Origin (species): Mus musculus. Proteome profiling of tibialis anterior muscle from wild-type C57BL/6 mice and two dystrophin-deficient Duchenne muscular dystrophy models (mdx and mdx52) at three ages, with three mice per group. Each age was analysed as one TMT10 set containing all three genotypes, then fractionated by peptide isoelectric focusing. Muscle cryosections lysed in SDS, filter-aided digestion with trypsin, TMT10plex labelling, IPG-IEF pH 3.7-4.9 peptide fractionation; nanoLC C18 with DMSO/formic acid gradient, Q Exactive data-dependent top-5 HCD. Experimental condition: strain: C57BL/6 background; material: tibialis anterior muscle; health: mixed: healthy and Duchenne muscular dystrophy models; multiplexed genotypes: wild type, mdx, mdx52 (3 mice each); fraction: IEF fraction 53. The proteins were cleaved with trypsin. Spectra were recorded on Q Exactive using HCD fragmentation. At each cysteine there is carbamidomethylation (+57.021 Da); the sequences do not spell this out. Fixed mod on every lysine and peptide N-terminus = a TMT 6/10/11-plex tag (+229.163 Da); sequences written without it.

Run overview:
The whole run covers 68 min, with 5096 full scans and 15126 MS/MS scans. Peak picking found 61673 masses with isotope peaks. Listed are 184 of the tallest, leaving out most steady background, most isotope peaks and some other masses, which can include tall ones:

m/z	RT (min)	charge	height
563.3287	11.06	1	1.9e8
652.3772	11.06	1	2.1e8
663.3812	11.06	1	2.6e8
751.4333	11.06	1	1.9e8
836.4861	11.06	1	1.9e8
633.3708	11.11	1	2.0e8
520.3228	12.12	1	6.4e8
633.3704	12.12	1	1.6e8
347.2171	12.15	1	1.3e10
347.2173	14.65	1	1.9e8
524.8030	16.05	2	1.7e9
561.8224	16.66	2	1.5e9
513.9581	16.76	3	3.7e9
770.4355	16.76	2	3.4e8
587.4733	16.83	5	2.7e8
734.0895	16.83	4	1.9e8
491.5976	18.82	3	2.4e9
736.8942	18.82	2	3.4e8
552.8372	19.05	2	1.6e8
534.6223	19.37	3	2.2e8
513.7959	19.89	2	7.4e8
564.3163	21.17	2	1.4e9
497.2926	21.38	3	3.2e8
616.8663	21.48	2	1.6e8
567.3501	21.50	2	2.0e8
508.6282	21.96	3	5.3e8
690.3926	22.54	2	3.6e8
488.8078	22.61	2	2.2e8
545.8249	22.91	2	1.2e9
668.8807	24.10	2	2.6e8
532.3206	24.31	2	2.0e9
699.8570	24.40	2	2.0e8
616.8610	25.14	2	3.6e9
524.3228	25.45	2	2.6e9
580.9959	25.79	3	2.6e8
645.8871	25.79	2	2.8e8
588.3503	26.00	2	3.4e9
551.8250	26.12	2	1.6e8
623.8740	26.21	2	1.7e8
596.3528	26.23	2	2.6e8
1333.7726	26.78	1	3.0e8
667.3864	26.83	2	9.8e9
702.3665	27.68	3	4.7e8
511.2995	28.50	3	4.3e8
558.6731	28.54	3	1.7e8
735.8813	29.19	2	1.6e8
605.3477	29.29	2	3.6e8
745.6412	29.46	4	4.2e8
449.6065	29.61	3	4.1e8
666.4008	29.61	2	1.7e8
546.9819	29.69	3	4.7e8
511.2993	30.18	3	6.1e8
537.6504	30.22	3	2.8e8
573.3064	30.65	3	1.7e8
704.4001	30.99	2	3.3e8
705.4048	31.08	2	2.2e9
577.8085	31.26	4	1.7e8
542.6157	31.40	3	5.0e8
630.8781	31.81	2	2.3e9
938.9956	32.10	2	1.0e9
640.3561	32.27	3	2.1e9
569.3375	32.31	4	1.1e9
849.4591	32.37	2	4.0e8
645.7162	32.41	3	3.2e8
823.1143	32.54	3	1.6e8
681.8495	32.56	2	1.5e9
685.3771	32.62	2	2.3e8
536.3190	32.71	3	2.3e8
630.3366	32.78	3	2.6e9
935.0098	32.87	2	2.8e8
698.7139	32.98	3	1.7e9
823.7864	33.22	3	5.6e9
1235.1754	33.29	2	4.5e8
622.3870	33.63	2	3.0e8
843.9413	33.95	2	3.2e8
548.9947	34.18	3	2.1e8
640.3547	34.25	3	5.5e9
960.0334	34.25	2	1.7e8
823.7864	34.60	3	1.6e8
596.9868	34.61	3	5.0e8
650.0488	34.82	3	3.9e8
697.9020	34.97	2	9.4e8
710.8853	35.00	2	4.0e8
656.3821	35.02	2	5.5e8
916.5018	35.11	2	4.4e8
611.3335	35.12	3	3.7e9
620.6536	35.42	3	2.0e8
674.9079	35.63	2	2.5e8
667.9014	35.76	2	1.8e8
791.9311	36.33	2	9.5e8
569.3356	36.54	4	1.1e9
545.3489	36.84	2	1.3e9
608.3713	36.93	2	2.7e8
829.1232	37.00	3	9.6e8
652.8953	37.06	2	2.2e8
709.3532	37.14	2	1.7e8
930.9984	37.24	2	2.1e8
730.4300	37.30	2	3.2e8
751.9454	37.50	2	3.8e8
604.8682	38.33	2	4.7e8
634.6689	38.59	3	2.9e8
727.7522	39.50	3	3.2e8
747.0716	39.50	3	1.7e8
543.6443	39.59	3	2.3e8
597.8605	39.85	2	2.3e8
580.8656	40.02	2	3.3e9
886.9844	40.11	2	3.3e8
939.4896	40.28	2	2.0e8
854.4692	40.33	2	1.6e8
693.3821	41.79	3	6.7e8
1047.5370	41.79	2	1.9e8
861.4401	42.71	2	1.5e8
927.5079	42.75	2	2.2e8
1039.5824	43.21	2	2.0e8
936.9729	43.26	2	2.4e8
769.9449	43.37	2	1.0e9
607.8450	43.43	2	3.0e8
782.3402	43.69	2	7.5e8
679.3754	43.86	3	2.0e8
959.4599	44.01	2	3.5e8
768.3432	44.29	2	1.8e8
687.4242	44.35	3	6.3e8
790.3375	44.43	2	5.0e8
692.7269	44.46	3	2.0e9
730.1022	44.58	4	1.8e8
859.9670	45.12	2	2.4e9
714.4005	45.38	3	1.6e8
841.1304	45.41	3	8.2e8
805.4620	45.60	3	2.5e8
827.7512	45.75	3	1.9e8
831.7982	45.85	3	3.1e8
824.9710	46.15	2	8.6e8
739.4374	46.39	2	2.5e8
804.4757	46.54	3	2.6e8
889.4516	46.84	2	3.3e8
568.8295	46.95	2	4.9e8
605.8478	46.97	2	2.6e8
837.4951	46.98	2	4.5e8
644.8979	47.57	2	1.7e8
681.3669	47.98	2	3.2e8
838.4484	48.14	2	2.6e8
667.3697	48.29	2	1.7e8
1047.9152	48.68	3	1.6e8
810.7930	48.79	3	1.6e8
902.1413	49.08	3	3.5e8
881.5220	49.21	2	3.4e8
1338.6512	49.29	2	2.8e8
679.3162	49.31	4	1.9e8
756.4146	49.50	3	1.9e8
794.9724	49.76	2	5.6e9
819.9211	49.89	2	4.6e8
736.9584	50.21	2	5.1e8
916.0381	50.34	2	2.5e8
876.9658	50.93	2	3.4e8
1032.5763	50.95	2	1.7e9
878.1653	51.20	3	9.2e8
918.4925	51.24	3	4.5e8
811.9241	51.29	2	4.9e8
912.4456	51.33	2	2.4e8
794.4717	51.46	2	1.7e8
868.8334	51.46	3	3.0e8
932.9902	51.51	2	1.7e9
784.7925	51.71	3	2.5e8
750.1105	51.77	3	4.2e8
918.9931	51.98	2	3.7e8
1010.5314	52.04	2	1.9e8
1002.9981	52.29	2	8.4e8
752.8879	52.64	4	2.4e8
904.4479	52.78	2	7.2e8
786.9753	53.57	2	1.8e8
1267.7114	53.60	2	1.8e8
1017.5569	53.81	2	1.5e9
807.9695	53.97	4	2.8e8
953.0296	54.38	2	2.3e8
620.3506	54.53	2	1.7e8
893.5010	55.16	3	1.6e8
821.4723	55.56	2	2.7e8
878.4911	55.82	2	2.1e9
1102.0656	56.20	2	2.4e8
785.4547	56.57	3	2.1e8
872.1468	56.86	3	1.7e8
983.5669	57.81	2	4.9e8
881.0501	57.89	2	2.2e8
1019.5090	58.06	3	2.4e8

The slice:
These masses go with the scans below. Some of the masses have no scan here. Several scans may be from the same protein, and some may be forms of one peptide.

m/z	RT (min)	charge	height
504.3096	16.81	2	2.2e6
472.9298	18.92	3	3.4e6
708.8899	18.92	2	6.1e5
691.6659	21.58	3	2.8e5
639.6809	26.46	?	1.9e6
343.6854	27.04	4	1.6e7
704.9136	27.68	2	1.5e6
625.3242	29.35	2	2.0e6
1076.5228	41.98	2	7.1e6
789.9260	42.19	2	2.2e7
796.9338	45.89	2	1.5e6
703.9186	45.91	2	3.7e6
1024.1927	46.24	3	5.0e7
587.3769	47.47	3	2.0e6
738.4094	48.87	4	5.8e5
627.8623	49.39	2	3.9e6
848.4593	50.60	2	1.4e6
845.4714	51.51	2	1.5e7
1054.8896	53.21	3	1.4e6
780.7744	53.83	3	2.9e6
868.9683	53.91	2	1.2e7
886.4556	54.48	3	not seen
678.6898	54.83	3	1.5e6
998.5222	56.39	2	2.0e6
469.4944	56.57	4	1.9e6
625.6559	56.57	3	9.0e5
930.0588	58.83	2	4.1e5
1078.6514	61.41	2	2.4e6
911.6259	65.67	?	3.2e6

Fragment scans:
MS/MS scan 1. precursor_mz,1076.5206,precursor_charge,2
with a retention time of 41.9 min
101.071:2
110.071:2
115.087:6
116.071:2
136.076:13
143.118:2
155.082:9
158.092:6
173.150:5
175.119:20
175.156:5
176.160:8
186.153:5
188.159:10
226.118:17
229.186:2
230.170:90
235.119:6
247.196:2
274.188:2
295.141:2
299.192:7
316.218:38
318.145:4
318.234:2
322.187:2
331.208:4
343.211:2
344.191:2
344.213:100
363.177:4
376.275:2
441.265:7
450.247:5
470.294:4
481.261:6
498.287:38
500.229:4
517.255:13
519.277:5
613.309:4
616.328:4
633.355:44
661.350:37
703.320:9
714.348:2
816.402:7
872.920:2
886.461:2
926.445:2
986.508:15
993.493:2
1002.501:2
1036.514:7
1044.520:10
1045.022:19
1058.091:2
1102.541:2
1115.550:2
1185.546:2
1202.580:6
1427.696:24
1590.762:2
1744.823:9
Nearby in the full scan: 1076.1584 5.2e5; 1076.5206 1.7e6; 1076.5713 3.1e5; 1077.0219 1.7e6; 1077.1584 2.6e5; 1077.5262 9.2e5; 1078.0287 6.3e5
Rank 1: NPGYPQSEGLLGECM(+15.99)VR
Confidence: confident
From: Endophilin-A2 (Sh3gl1, Q62419)
What each peak is:
y1	175.119
y2	274.188
y8	993.493
b1	344.213
b2	441.265
b3	498.287
b4	661.350
b6	886.461
b8	1102.541
y1-NH3	158.092
y4-CH4SO	517.255
y6-CH4SO	703.320
y7-CH4SO	816.402
y9-CH4SO	986.508
y10-CH4SO	1115.550
y11-CH4SO	1202.580
y13-CH4SO	1427.696
y14-CH4SO	1590.762
y16-CH4SO	1744.823
b3-NH3	481.261
a1	316.218
a3	470.294
a4	633.355
p-CH4SO++	1044.520
int. PG	155.082
int. PQ	226.118
int. PGY	318.145
Q immonium	101.071
Y immonium	136.076
whole tag	230.170
p-CH4SO++ isotope	1045.022

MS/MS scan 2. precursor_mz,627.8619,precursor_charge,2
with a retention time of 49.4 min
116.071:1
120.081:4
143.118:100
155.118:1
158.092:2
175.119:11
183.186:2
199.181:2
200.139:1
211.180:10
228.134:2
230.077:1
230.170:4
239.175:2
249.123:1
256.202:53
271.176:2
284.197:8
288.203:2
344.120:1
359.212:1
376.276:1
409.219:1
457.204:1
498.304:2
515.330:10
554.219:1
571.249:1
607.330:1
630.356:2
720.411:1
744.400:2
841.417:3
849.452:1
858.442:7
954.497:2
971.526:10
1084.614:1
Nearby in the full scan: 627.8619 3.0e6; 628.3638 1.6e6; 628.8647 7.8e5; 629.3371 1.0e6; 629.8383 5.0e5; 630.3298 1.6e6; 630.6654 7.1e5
Rank 1: ALTDFFRR
Confidence: probable
From: Grancalcin (Gca, Q8VC88)
What each peak is:
y6	841.417
y7	954.497
b3	515.330
b4	630.356
y1-NH3	158.092
F immonium	120.081

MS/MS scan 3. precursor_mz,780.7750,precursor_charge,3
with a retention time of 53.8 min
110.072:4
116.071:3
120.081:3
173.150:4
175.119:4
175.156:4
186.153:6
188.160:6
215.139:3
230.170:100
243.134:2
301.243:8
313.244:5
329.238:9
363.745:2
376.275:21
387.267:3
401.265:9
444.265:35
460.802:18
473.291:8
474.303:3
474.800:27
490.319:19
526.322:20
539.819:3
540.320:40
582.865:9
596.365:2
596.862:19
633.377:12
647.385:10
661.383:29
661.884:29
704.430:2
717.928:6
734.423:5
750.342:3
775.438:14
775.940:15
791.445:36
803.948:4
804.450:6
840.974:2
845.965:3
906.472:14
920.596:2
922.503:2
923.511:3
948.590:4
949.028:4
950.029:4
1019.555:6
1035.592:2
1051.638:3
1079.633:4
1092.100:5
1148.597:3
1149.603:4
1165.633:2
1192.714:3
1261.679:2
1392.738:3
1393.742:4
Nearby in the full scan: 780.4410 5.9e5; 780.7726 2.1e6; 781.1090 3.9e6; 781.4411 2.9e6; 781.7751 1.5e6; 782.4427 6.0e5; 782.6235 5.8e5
Rank 1: VDKFMIELDGTE(+14.02)NK
Confidence: probable
From: Beta-enolase (Eno3, P21550)
What each peak is:
y1	376.275
y2	490.319
y3	633.377
y4	734.423
y5	791.445
y6	906.472
y7	1019.555
y8	1148.597
y9	1261.679
y12++	949.028
b1	329.238
b2	444.265
b3++	401.265
b4	948.590
b4++	474.800
b5	1079.633
b5++	540.320
b6	1192.714
b6++	596.862
b7++	661.383
b8++	717.928
b9++	775.438
b10++	803.948
y2-NH3	473.291
b11-NH3++	845.965
a1	301.243
a4	920.596
a5	1051.638
int. IE-CO	215.139
int. IE	243.134
F immonium	120.081
whole tag	230.170
b7++ isotope	661.884
b9++ isotope	775.940
b10++ isotope	804.450
y8 isotope	1149.603

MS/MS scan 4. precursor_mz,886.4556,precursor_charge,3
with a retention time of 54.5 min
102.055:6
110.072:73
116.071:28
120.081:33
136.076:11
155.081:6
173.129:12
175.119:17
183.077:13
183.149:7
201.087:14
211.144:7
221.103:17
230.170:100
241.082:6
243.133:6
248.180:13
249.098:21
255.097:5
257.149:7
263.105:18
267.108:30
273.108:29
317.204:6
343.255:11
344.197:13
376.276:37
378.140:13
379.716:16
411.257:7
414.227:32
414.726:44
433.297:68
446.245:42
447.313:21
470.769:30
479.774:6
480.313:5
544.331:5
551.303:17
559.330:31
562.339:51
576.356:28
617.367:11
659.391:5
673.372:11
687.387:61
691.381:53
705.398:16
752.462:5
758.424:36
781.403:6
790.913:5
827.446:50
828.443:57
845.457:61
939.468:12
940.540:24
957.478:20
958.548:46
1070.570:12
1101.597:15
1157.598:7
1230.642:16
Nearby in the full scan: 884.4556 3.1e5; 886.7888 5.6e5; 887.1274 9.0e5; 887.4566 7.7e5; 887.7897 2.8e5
Rank 1: ADIQMALEEAEAALEHEEAK with an M+1 precursor
Confidence: likely
From: Myosin-3 (Myh3, P13541), if the peptide is right
What each peak is:
y1	376.276
y2	447.313
y3	576.356
y4	705.398
y3-NH3	559.330
y4-H2O	687.387
y4-H2O++	344.197
E immonium	102.055
H immonium	110.072
whole tag	230.170

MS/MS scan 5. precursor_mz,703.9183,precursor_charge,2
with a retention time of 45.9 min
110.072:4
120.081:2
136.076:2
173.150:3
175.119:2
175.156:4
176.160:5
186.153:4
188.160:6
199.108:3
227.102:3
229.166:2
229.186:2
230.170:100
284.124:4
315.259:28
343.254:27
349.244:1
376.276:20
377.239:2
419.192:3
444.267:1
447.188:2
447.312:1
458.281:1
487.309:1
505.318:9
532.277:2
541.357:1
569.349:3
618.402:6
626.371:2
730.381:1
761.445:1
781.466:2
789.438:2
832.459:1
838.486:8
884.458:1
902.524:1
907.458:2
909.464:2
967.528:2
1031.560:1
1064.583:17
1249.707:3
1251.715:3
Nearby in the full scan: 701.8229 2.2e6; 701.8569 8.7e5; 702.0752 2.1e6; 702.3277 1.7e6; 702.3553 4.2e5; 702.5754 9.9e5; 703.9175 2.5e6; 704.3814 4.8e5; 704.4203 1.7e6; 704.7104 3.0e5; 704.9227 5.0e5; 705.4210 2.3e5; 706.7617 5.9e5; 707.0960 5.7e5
Rank 1: LPEGYLEK
Confidence: confident
From: Cyclin-dependent kinase 16 (Cdk16, Q04735)
What each peak is:
y1	376.276
y2	505.318
y3	618.402
y4	781.466
y5	838.486
y6	967.528
y7	1064.583
b1	343.254
b3	569.349
b4	626.371
b5	789.438
b6	902.524
b7	1031.560
y2-H2O	487.309
a1	315.259
a3	541.357
int. PE-CO	199.108
int. PE	227.102
int. PEG	284.124
int. PEGY	447.188
Y immonium	136.076
whole tag	230.170

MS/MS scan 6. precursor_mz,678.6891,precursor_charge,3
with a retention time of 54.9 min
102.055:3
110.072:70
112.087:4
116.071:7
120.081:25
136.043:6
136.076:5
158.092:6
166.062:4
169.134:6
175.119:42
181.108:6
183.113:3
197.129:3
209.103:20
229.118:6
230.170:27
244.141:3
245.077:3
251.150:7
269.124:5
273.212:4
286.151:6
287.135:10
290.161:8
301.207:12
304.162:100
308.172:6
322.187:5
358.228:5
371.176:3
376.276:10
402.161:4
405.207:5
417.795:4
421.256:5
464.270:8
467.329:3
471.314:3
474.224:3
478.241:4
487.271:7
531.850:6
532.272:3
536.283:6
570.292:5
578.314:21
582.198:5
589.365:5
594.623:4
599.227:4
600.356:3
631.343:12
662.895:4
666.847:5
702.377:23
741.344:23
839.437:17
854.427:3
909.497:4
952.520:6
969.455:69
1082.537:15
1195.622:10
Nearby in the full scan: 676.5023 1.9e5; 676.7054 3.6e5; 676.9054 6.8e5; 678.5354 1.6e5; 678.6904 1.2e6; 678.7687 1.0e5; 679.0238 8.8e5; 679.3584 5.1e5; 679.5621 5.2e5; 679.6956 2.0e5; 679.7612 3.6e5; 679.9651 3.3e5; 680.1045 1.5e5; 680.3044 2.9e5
Rank 1: AYNM(+31.99)LDIIHAVIDER
Confidence: probable
From: Propionyl-CoA carboxylase beta chain, mitochondrial (Pccb, Q99MN9)
What each peak is:
y1	175.119
y2	304.162
y4	532.272
y5	631.343
y6	702.377
y7	839.437
y8	952.520
b1	301.207
b2	464.270
b3	578.314
b4	741.344
b5	854.427
b6	969.455
b7	1082.537
b8	1195.622
b9++	666.847
y1-NH3	158.092
y2-H2O	286.151
y2-NH3	287.135
y3-NH3	402.161
a1	273.212
int. HA-CO	181.108
int. HA	209.103
int. LD	229.118
int. DE	245.077
int. IH	251.150
int. HAV	308.172
int. IHA	322.187
int. IHAV	421.256
E immonium	102.055
H immonium	110.072
R-NH3 immonium	112.087
Y immonium	136.076
whole tag	230.170

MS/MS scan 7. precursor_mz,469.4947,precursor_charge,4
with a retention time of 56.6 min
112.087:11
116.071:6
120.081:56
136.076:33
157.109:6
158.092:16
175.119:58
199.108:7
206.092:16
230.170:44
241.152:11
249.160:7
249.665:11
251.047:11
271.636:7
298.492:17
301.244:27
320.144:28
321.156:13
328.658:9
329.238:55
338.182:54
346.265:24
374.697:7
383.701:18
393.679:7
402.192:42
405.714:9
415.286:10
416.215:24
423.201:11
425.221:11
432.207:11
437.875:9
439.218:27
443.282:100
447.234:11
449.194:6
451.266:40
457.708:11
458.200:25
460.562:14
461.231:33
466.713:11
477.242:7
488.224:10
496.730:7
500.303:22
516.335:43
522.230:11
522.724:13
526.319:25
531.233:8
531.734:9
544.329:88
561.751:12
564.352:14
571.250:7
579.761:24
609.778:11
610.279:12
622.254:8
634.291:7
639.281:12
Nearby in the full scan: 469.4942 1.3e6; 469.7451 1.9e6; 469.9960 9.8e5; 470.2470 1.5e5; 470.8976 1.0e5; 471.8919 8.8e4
Rank 1: VNTLPEEFNLLYR and a calcium ion in place of two protons (+37.947 Da), position not fixed by the fragments
Confidence: probable
From: Popeye domain-containing protein 2 (Popdc2, Q9ES82)
What each peak is:
y1	175.119
y2	338.182
y3	451.266
y4	564.352
y7++	496.730
y9++	609.778
b1	329.238
b2	443.282
b3	544.329
y1-H2O	157.109
y1-NH3	158.092
y2-NH3	321.156
b3-H2O	526.319
a1	301.244
a2	415.286
a3	516.335
R-NH3 immonium	112.087
F immonium	120.081
Y immonium	136.076
whole tag	230.170
y9++ isotope	610.279

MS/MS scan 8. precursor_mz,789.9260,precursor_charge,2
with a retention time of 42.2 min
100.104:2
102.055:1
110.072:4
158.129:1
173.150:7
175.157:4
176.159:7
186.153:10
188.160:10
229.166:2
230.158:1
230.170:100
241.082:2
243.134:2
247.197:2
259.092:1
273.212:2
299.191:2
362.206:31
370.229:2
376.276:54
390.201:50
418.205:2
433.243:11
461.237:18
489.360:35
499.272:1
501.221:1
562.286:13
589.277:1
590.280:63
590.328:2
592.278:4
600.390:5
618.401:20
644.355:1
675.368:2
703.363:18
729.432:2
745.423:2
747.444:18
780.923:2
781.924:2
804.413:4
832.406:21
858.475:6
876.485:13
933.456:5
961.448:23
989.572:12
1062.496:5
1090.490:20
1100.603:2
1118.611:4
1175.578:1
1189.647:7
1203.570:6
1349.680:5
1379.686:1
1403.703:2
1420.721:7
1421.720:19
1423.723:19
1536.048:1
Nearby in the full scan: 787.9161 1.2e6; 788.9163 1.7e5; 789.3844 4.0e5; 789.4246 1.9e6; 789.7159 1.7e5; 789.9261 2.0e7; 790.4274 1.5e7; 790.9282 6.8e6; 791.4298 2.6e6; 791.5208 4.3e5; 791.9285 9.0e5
Rank 1: CAELEEELK
Confidence: confident
From: Tropomyosin alpha-1 chain (Tpm1, P58771)
What each peak is:
y1	376.276
y2	489.360
y3	618.401
y4	747.444
y5	876.485
y6	989.572
y7	1118.611
y8	1189.647
b1	390.201
b2	461.237
b3	590.280
b4	703.363
b5	832.406
b6	961.448
b7	1090.490
b8	1203.570
y3-H2O	600.390
y4-H2O	729.432
y5-H2O	858.475
y7-H2O	1100.603
a1	362.206
a2	433.243
a3	562.286
a4	675.368
a5	804.413
a6	933.456
a7	1062.496
a8	1175.578
p-H2O++	780.923
int. EE-H2O	241.082
int. EL	243.134
int. EE	259.092
int. ELEE	501.221
E immonium	102.055
whole tag	230.170

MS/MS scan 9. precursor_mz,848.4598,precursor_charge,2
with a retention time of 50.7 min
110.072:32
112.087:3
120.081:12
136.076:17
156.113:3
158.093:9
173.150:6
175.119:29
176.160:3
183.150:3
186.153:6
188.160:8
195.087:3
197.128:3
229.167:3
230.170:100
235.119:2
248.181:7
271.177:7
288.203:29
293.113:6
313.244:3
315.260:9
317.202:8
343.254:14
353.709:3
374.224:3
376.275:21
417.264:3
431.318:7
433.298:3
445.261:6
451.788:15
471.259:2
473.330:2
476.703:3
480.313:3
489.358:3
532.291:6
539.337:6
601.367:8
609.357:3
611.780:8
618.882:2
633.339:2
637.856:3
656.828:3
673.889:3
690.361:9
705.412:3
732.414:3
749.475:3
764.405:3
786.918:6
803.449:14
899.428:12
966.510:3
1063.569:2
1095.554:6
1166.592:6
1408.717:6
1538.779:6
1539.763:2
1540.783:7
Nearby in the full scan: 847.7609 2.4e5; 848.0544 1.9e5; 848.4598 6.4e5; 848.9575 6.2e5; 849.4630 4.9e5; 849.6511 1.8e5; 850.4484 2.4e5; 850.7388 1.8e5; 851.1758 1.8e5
Rank 1: SGASTGIYEALELR
Confidence: confident
From: Beta-enolase (Eno3, P21550) (or a close relative)
What each peak is:
y1	175.119
y2	288.203
y5	601.367
y9	1063.569
b1	317.202
b2	374.224
b3	445.261
b4	532.291
b5	633.339
b6	690.361
b7	803.449
b8	966.510
b9	1095.554
b10	1166.592
b12	1408.717
y1-NH3	158.093
y2-NH3	271.177
a3	417.264
R-NH3 immonium	112.087
Y immonium	136.076
whole tag	230.170

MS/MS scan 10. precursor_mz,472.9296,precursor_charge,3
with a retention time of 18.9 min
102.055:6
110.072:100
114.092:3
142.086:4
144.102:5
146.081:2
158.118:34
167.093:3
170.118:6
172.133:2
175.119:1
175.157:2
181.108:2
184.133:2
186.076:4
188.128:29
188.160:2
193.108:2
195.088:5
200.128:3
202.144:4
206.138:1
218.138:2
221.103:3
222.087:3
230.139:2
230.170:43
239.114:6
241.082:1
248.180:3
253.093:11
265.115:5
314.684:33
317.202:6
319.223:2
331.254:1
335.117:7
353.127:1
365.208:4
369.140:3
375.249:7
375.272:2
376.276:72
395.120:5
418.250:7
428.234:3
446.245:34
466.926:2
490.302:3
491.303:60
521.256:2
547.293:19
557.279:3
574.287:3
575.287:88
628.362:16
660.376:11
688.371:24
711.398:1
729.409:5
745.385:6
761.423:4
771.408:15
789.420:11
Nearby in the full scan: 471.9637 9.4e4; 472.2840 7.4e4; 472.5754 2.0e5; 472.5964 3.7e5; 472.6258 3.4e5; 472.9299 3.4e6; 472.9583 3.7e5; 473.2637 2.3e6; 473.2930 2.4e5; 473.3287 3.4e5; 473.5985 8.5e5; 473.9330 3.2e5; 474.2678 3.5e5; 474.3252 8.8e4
Rank 1: SEEITHDK
Confidence: confident
From: E3 ubiquitin-protein ligase UBR1 (Ubr1, O70481)
What each peak is:
y1	376.276
y2	491.303
y3	628.362
y3++	314.684
y4	729.409
y4++	365.208
b1	317.202
b2	446.245
b3	575.287
b4	688.371
b5	789.420
b7++	521.256
y4-H2O	711.398
b2-H2O	428.234
b3-H2O	557.279
b5-H2O	771.408
a2	418.250
a3	547.293
a4	660.376
a5	761.423
p-H2O+++	466.926
int. TH-H2O	221.103
int. TH	239.114
int. HD	253.093
E immonium	102.055
H immonium	110.072
whole tag	230.170

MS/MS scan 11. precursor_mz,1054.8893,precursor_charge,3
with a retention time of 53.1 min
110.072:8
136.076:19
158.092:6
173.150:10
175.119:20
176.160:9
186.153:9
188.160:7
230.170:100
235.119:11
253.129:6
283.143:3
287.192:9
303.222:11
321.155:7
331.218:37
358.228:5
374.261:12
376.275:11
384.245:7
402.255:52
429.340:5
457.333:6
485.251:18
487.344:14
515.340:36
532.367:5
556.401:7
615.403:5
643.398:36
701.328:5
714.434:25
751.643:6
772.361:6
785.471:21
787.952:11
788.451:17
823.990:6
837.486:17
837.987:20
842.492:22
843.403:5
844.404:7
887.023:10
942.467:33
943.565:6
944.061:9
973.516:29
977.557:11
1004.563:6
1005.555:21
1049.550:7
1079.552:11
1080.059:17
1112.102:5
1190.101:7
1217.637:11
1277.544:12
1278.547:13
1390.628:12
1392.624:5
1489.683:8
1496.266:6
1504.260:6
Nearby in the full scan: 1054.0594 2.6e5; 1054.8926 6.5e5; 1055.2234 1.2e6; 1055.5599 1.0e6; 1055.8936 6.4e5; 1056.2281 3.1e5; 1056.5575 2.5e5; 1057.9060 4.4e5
Rank 1: TAIQAAGYPDKVVIGM(+31.99)DVAASEFYR
Confidence: probable
From: Beta-enolase (Eno3, P21550)
What each peak is:
y1	175.119
y3	485.251
y5	701.328
y6	772.361
y7	843.403
y8	942.467
y11	1277.544
y12	1390.628
y15++	973.516
y17++	1079.552
b1	331.218
b2	402.255
b3	515.340
b4	643.398
b5	714.434
b6	785.471
b7	842.492
b8	1005.555
b10	1217.637
b11++	787.952
b12++	837.486
b13++	887.023
b14++	943.565
y1-NH3	158.092
y2-NH3	321.155
b2-H2O	384.245
a1	303.222
a2	374.261
a3	487.344
a4	615.403
a8	977.557
int. KV-CO	429.340
int. KV	457.333
int. KVV	556.401
Y immonium	136.076
whole tag	230.170
b11++ isotope	788.451
b12++ isotope	837.987
b14++ isotope	944.061
y17++ isotope	1080.059
y11 isotope	1278.547

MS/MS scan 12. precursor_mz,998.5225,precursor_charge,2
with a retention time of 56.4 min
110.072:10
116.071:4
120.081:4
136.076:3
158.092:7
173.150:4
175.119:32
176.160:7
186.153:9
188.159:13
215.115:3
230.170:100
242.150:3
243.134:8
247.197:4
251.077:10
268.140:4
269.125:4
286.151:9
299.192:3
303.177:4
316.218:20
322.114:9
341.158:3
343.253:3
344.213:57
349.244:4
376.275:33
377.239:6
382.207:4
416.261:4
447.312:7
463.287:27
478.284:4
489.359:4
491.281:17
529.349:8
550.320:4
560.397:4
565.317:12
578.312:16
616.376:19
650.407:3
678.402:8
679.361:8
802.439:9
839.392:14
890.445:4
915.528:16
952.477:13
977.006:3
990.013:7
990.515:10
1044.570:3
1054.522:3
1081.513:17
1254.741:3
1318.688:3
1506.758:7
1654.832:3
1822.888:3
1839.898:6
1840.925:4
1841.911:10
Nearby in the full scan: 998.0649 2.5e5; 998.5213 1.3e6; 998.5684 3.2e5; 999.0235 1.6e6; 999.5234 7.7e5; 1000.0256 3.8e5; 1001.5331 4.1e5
Rank 1: NFSTCLELGESLLQR
Confidence: confident
From: Spectrin beta chain, erythrocytic (Sptb, P15508)
What each peak is:
y1	175.119
y2	303.177
y3	416.261
y4	529.349
y5	616.376
y7	802.439
y8	915.528
y9	1044.570
b1	344.213
b2	491.281
b3	578.312
b4	679.361
b5	839.392
b6	952.477
b7	1081.513
y1-NH3	158.092
y2-NH3	286.151
a1	316.218
a2	463.287
a3	550.320
p-NH3++	990.013
int. LQ	242.150
int. LE	243.134
F immonium	120.081
whole tag	230.170
p-NH3++ isotope	990.515

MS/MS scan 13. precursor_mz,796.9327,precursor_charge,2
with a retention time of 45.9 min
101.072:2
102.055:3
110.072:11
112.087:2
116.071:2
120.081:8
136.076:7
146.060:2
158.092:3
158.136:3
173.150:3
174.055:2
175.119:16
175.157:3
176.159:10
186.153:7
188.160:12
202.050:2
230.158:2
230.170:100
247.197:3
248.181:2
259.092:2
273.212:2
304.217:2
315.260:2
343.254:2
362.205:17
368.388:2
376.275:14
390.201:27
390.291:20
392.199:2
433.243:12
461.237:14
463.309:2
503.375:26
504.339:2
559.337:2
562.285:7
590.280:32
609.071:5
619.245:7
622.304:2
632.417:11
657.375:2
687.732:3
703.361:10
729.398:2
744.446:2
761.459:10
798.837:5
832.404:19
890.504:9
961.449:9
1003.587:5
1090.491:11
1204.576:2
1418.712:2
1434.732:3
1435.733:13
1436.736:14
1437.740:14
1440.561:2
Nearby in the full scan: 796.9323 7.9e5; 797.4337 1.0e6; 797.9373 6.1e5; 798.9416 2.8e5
Rank 1: not identified

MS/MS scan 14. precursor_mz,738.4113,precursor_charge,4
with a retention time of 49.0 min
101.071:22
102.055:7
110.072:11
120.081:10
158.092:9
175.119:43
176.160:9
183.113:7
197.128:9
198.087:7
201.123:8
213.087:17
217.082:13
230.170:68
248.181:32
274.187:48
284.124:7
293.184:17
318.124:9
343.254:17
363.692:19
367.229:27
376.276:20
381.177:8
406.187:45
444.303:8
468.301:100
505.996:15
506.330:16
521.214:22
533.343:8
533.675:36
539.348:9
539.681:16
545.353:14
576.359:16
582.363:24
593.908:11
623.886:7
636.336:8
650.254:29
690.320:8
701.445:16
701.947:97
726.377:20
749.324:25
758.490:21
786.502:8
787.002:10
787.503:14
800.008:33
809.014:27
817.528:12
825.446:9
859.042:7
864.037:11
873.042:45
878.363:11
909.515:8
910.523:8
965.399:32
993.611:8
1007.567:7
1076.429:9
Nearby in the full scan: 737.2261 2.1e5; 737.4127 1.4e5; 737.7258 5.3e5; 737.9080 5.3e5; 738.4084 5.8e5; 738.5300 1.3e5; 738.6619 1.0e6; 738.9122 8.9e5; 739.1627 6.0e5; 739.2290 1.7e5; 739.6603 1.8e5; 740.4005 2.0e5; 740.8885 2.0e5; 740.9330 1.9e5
Rank 1: KKLETDLTQLQSEVEDACR
Confidence: confident
From: Myosin-3 (Myh3, P13541)
What each peak is:
y1	175.119
y3	406.187
y4	521.214
y5	650.254
y6	749.324
y7	878.363
y8	965.399
b4++	593.908
b6++	701.947
b6+++	468.301
b7++	758.490
b7+++	505.996
b8++	809.014
b8+++	539.681
b9++	873.042
b9+++	582.363
b11++	993.611
y1-NH3	158.092
y2-NH3	318.124
y9-NH3	1076.429
b8-H2O++	800.008
b9-H2O++	864.037
int. TD	217.082
Q immonium	101.071
E immonium	102.055
whole tag	230.170
b7+++ isotope	506.330

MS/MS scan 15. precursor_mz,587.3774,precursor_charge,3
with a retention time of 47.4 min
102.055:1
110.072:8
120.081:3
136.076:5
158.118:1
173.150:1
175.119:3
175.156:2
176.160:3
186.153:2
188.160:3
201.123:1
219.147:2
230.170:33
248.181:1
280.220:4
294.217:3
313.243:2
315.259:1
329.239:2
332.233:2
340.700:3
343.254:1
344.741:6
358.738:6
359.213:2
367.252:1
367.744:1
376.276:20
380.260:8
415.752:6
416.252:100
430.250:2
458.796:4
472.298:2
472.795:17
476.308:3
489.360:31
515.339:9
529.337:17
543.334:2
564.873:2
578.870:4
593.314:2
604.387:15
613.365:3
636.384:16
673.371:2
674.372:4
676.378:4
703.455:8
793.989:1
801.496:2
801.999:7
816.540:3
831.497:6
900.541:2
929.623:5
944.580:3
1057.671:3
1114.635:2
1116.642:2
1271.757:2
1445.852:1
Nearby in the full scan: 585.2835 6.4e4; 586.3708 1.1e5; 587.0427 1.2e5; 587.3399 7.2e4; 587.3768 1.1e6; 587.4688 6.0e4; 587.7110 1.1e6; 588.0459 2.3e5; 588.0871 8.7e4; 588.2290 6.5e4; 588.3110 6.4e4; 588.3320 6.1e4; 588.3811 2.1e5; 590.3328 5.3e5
Rank 1: KEDLLVDLK
Confidence: confident
From: Nesprin-2 (Syne2, Q6ZWQ0)
What each peak is:
y1	376.276
y2	489.360
y3	604.387
y4	703.455
y5	816.540
y6	929.623
b1++	294.217
b2++	358.738
b3	831.497
b3++	416.252
b4	944.580
b4++	472.795
b5	1057.671
b5++	529.337
b6++	578.870
b7	1271.757
b7++	636.384
E immonium	102.055
whole tag	230.170

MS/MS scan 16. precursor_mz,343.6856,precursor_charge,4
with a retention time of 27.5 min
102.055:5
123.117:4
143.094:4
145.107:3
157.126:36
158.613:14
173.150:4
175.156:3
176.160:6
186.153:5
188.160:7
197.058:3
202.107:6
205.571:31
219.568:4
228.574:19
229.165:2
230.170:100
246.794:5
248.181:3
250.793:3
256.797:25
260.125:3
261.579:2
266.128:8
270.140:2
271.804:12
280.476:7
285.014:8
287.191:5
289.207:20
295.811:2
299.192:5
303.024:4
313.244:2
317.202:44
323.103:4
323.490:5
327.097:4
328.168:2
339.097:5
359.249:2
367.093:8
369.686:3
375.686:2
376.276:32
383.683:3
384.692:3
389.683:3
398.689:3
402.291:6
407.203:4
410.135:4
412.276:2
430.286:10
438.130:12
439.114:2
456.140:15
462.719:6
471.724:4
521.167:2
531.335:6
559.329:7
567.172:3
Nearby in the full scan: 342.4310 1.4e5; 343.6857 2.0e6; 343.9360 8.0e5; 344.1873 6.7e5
Rank 1: SLEAQAEK plus a calcium ion in place of two protons (+37.947 Da), site not determined
Confidence: probable
From: Tropomyosin alpha-1 chain (Tpm1, P58771) (or a close relative)
What each peak is:
y1	376.276
y5++	407.203
y6++	471.724
b1	317.202
b2	430.286
b3	559.329
y1-NH3	359.249
y5-NH3++	398.689
y6-H2O++	462.719
b2-H2O	412.276
a1	289.207
a2	402.291
a3	531.335
int. QAE(+37.95)	367.093
int. AQAE(+37.95)	438.130
E immonium	102.055
whole tag	230.170

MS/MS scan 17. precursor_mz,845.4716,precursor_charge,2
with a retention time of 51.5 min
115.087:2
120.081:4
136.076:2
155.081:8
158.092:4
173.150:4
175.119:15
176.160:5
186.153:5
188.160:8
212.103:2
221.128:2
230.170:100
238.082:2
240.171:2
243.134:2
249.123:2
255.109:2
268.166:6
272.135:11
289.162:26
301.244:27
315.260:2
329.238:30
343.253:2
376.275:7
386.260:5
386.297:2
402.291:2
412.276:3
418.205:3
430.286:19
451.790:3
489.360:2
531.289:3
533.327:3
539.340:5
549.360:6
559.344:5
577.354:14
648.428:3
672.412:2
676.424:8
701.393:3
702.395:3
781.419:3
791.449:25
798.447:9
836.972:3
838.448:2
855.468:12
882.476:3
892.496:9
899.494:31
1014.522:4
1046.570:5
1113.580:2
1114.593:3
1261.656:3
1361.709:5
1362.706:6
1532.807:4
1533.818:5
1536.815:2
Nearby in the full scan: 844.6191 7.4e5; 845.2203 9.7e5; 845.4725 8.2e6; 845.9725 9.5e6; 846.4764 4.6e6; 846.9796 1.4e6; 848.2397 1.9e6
Rank 1: VTFVDTPGIIENR
Confidence: confident
From: Sarcalumenin (Srl, Q7TQ48)
What each peak is:
y1	175.119
y2	289.162
y3	418.205
y4	531.289
y6	701.393
y7	798.447
y8	899.494
y9	1014.522
y10	1113.580
y12	1361.709
b1	329.238
b2	430.286
b3	577.354
b4	676.424
b5	791.449
b6	892.496
b8	1046.570
y1-NH3	158.092
y2-NH3	272.135
y7-NH3	781.419
y8-NH3	882.476
b2-H2O	412.276
b3-H2O	559.344
a1	301.244
a2	402.291
a3	549.360
a4	648.428
int. PG	155.081
int. TF-CO	221.128
int. IE	243.134
int. TF	249.123
int. PGI	268.166
F immonium	120.081
whole tag	230.170
y10 isotope	1114.593
y12 isotope	1362.706

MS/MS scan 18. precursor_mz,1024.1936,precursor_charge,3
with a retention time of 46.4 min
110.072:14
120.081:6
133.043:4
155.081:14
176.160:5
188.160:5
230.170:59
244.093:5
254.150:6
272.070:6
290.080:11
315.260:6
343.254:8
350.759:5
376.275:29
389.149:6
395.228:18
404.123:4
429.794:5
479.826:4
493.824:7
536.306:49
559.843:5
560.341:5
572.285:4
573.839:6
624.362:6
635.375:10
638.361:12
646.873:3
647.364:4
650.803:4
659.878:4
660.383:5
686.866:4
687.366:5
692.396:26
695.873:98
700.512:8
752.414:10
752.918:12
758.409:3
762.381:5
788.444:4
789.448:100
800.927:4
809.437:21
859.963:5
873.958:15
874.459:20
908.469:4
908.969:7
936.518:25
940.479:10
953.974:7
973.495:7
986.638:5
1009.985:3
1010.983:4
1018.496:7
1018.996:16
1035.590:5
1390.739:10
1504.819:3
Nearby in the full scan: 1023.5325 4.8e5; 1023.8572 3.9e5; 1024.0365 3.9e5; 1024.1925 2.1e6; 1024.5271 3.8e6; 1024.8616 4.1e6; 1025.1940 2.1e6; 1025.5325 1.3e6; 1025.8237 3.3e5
Rank 1: IKGTQCEDINECEVFPGVCK
Confidence: confident
From: Fibrillin-1 (Fbn1, Q61554)
What each peak is:
y1	376.275
y2	536.306
y3	635.375
y4	692.396
y5	789.448
y5++	395.228
y6	936.518
y7	1035.590
b1	343.254
b2	700.512
b2++	350.759
b4++	429.794
b5	986.638
b5++	493.824
b6++	573.839
b7++	638.361
b8	1390.739
b8++	695.873
b9++	752.414
b10++	809.437
b11++	873.958
b12++	953.974
b13++	1018.496
b8-H2O++	686.866
b8-NH3++	687.366
b10-NH3++	800.927
b13-NH3++	1009.985
a1	315.260
int. PG	155.081
int. NE	244.093
int. PGV	254.150
int. CE-H2O	272.070
int. CE	290.080
int. CEV	389.149
int. NEC	404.123
F immonium	120.081
C(cam) immonium	133.043
whole tag	230.170
b9++ isotope	752.918
b11++ isotope	874.459
b13++ isotope	1018.996

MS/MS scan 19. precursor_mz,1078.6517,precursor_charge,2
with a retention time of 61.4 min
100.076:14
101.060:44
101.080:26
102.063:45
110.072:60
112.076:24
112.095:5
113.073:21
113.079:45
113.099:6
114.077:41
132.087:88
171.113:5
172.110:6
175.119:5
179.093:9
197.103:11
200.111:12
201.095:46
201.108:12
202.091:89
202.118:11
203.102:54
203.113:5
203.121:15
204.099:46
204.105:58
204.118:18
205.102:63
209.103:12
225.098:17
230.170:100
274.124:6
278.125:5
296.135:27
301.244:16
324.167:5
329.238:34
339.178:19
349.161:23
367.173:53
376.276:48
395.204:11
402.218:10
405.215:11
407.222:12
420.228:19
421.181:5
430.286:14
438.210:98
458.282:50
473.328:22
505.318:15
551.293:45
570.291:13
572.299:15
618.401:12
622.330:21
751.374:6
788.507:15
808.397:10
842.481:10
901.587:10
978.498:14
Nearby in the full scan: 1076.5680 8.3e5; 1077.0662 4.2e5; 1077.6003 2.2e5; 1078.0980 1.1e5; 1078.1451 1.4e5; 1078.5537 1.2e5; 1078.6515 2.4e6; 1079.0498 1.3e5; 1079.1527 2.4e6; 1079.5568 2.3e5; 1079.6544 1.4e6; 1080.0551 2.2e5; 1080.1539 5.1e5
Rank 1: VEPSTVVNTVLGLLEK
Confidence: probable
From: Carnosine synthase 1 (Carns1, Q6ZPS2)
What each peak is:
y1	376.276
y2	505.318
y3	618.401
y5	788.507
y6	901.587
b1	329.238
b2	458.282
b6	842.481
a1	301.244
a2	430.286
whole tag	230.170

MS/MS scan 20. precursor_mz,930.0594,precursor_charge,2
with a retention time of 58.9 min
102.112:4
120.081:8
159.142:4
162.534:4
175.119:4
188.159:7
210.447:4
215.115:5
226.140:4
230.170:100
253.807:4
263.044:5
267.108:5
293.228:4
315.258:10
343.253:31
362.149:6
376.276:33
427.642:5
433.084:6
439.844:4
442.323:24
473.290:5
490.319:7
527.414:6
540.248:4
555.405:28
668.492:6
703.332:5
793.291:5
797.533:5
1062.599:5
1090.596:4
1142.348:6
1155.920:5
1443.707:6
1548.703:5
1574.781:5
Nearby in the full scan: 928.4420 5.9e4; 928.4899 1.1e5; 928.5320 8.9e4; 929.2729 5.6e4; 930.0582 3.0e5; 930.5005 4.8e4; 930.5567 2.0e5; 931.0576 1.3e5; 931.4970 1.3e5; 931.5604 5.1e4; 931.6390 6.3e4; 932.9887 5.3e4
Rank 1: LVLLEGLECINK
Confidence: confident
From: Interferon-activable protein 205-A (Ifi205a, Q8CGE8)
What each peak is:
y1	376.276
y2	490.319
b1	343.253
b2	442.323
b3	555.405
b4	668.492
b5	797.533
y2-NH3	473.290
a1	315.258
a3	527.414
whole tag	230.170

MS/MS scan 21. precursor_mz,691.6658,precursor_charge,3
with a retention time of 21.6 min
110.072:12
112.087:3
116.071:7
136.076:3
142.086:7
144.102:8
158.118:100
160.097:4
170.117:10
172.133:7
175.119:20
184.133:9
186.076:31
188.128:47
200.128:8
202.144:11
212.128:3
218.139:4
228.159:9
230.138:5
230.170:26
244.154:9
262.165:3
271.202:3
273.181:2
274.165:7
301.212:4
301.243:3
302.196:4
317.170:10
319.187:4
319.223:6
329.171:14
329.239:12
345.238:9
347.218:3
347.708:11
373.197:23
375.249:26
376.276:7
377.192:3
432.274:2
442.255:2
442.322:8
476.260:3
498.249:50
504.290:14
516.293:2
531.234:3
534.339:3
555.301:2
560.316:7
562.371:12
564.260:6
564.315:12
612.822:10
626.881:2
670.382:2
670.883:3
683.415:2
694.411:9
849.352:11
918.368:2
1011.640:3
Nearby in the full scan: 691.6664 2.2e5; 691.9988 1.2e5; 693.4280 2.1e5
Rank 1: VIHDVCRN(+0.98)GECVNDR
Confidence: possible
From: Fibrillin-1 (Fbn1, Q61554), if the peptide is right
What each peak is:
y1	175.119
y7	849.352
b1	329.239
b2	442.322
b4	694.411
b4++	347.708
b8++	612.822
a1	301.243
H immonium	110.072
R-NH3 immonium	112.087
whole tag	230.170

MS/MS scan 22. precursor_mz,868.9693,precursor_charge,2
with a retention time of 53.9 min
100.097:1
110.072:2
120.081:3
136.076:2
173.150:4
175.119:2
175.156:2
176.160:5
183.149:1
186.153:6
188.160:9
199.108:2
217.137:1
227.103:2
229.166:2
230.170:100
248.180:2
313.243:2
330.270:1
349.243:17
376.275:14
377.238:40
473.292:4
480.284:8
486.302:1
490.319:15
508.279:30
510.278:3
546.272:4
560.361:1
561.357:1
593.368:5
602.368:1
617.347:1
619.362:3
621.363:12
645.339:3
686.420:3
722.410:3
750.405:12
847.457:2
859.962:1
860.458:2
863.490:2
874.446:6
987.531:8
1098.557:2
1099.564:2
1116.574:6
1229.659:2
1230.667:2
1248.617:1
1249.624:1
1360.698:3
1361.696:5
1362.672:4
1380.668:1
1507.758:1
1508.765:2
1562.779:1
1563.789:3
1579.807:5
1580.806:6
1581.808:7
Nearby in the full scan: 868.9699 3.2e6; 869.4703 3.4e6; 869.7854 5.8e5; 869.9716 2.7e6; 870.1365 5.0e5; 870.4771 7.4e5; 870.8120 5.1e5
Rank 1: FMIELD(-18.01)GTENK
Confidence: likely
Next best: FMIELDGT(-18.01)ENK, unlikely
Localization is not certain.
From: Beta-enolase (Eno3, P21550)
What each peak is (best match):
y1	376.275
y2	490.319
y3	619.362
y6	874.446
y7	987.531
y8	1116.574
y9	1229.659
y10	1360.698
b1	377.238
b2	508.279
b3	621.363
b4	750.405
b5	863.490
y2-NH3	473.292
y8-H2O	1098.557
a1	349.243
a2	480.284
a3	593.368
a4	722.410
p-H2O++	859.962
p-NH3++	860.458
F immonium	120.081
whole tag	230.170
y8-H2O isotope	1099.564
y9 isotope	1230.667
y10 isotope	1361.696

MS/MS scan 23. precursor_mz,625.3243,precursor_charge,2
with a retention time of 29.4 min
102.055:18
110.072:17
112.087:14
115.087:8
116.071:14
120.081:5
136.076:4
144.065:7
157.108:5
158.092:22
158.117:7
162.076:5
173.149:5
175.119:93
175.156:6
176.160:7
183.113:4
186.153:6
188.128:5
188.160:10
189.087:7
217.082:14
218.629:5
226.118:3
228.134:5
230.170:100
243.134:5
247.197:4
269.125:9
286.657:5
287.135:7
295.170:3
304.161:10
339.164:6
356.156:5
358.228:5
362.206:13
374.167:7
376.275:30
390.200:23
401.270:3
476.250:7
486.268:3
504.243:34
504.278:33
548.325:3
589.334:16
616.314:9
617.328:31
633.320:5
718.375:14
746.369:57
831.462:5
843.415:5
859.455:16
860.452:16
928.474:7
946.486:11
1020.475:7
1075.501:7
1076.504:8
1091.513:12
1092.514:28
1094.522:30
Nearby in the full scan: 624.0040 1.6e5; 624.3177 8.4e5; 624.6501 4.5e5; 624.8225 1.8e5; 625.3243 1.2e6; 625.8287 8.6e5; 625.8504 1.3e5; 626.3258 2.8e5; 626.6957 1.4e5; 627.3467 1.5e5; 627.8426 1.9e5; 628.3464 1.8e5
Rank 1: CNLELSER
Confidence: confident
From: Myomegalin (Pde4dip, Q80YT7)
What each peak is:
y1	175.119
y2	304.161
y4	504.278
y5	633.320
y7	860.452
b1	390.200
b2	504.243
b3	617.328
b4	746.369
b5	859.455
b6	946.486
y1-H2O	157.108
y1-NH3	158.092
y2-NH3	287.135
y3-NH3	374.167
y4-H2O	486.268
y7-NH3	843.415
b6-H2O	928.474
a1	362.206
a2	476.250
a3	589.334
a4	718.375
a5	831.462
p-H2O++	616.314
int. SE-CO	189.087
int. SE	217.082
int. NL	228.134
int. LE	243.134
E immonium	102.055
R-NH3 immonium	112.087
whole tag	230.170

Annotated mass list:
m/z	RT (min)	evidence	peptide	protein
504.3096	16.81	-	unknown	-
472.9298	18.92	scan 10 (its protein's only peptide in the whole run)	SEEITHDK	Ubr1 (rests on one peptide)
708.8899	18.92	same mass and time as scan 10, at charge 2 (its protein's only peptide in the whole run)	SEEITHDK	Ubr1 (rests on one peptide)
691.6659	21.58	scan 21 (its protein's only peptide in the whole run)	VIHDVCRN(+0.98)GECVNDR (only a guess)	Fbn1, if the peptide is right (rests on one peptide)
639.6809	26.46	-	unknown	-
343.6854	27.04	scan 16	SLEAQAEK and a calcium ion in place of two protons (+37.947 Da), position not fixed by the fragments	Tpm1 (or a close relative)
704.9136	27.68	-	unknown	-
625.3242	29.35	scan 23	CNLELSER	Pde4dip
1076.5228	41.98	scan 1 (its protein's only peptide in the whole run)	NPGYPQSEGLLGECM(+15.99)VR	Sh3gl1 (rests on one peptide)
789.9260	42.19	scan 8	CAELEEELK	Tpm1
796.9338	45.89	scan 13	unknown	-
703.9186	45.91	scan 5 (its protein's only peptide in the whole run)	LPEGYLEK	Cdk16 (rests on one peptide)
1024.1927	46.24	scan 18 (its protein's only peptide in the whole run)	IKGTQCEDINECEVFPGVCK	Fbn1 (rests on one peptide)
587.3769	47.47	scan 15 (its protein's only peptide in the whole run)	KEDLLVDLK	Syne2 (rests on one peptide)
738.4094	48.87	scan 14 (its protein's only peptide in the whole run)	KKLETDLTQLQSEVEDACR	Myh3 (rests on one peptide)
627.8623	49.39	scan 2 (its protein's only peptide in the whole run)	ALTDFFRR	Gca (rests on one peptide)
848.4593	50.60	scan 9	SGASTGIYEALELR	Eno3 (or a close relative)
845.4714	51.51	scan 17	VTFVDTPGIIENR	Srl
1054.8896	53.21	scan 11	TAIQAAGYPDKVVIGM(+31.99)DVAASEFYR	Eno3
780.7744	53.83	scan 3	VDKFMIELDGTE(+14.02)NK	Eno3
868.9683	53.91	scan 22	FMIELD(-18.01)GTENK (site uncertain)	Eno3
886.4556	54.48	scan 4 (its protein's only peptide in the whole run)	ADIQMALEEAEAALEHEEAK with an M+1 precursor (uncertain)	Myh3, if the peptide is right (rests on one peptide)
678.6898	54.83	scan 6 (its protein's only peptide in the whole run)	AYNM(+31.99)LDIIHAVIDER	Pccb (rests on one peptide)
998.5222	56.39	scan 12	NFSTCLELGESLLQR	Sptb
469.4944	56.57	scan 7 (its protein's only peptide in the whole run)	VNTLPEEFNLLYR with a calcium ion in place of two protons (+37.947 Da); the site is not settled	Popdc2 (rests on one peptide)
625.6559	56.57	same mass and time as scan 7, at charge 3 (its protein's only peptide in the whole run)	VNTLPEEFNLLYR with a calcium ion in place of two protons (+37.947 Da); the site is not settled	Popdc2 (rests on one peptide)
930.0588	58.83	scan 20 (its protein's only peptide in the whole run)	LVLLEGLECINK	Ifi205a (rests on one peptide)
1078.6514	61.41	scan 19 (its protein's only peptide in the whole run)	VEPSTVVNTVLGLLEK	Carns1 (rests on one peptide)
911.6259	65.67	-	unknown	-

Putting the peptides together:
- Scans 3, 9, 11 and 22: 4 peptides of Beta-enolase (Eno3, P21550). These scans cover residues 37-50, 90-103 and 229-253 of its 434 residues. 1 of the peptides could also come from a close relative.
- Scans 8 and 16: 2 peptides of Tropomyosin alpha-1 chain (Tpm1, P58771). These scans cover residues 190-198 and 206-213 of its 284 residues. 1 of the peptides could also come from a close relative.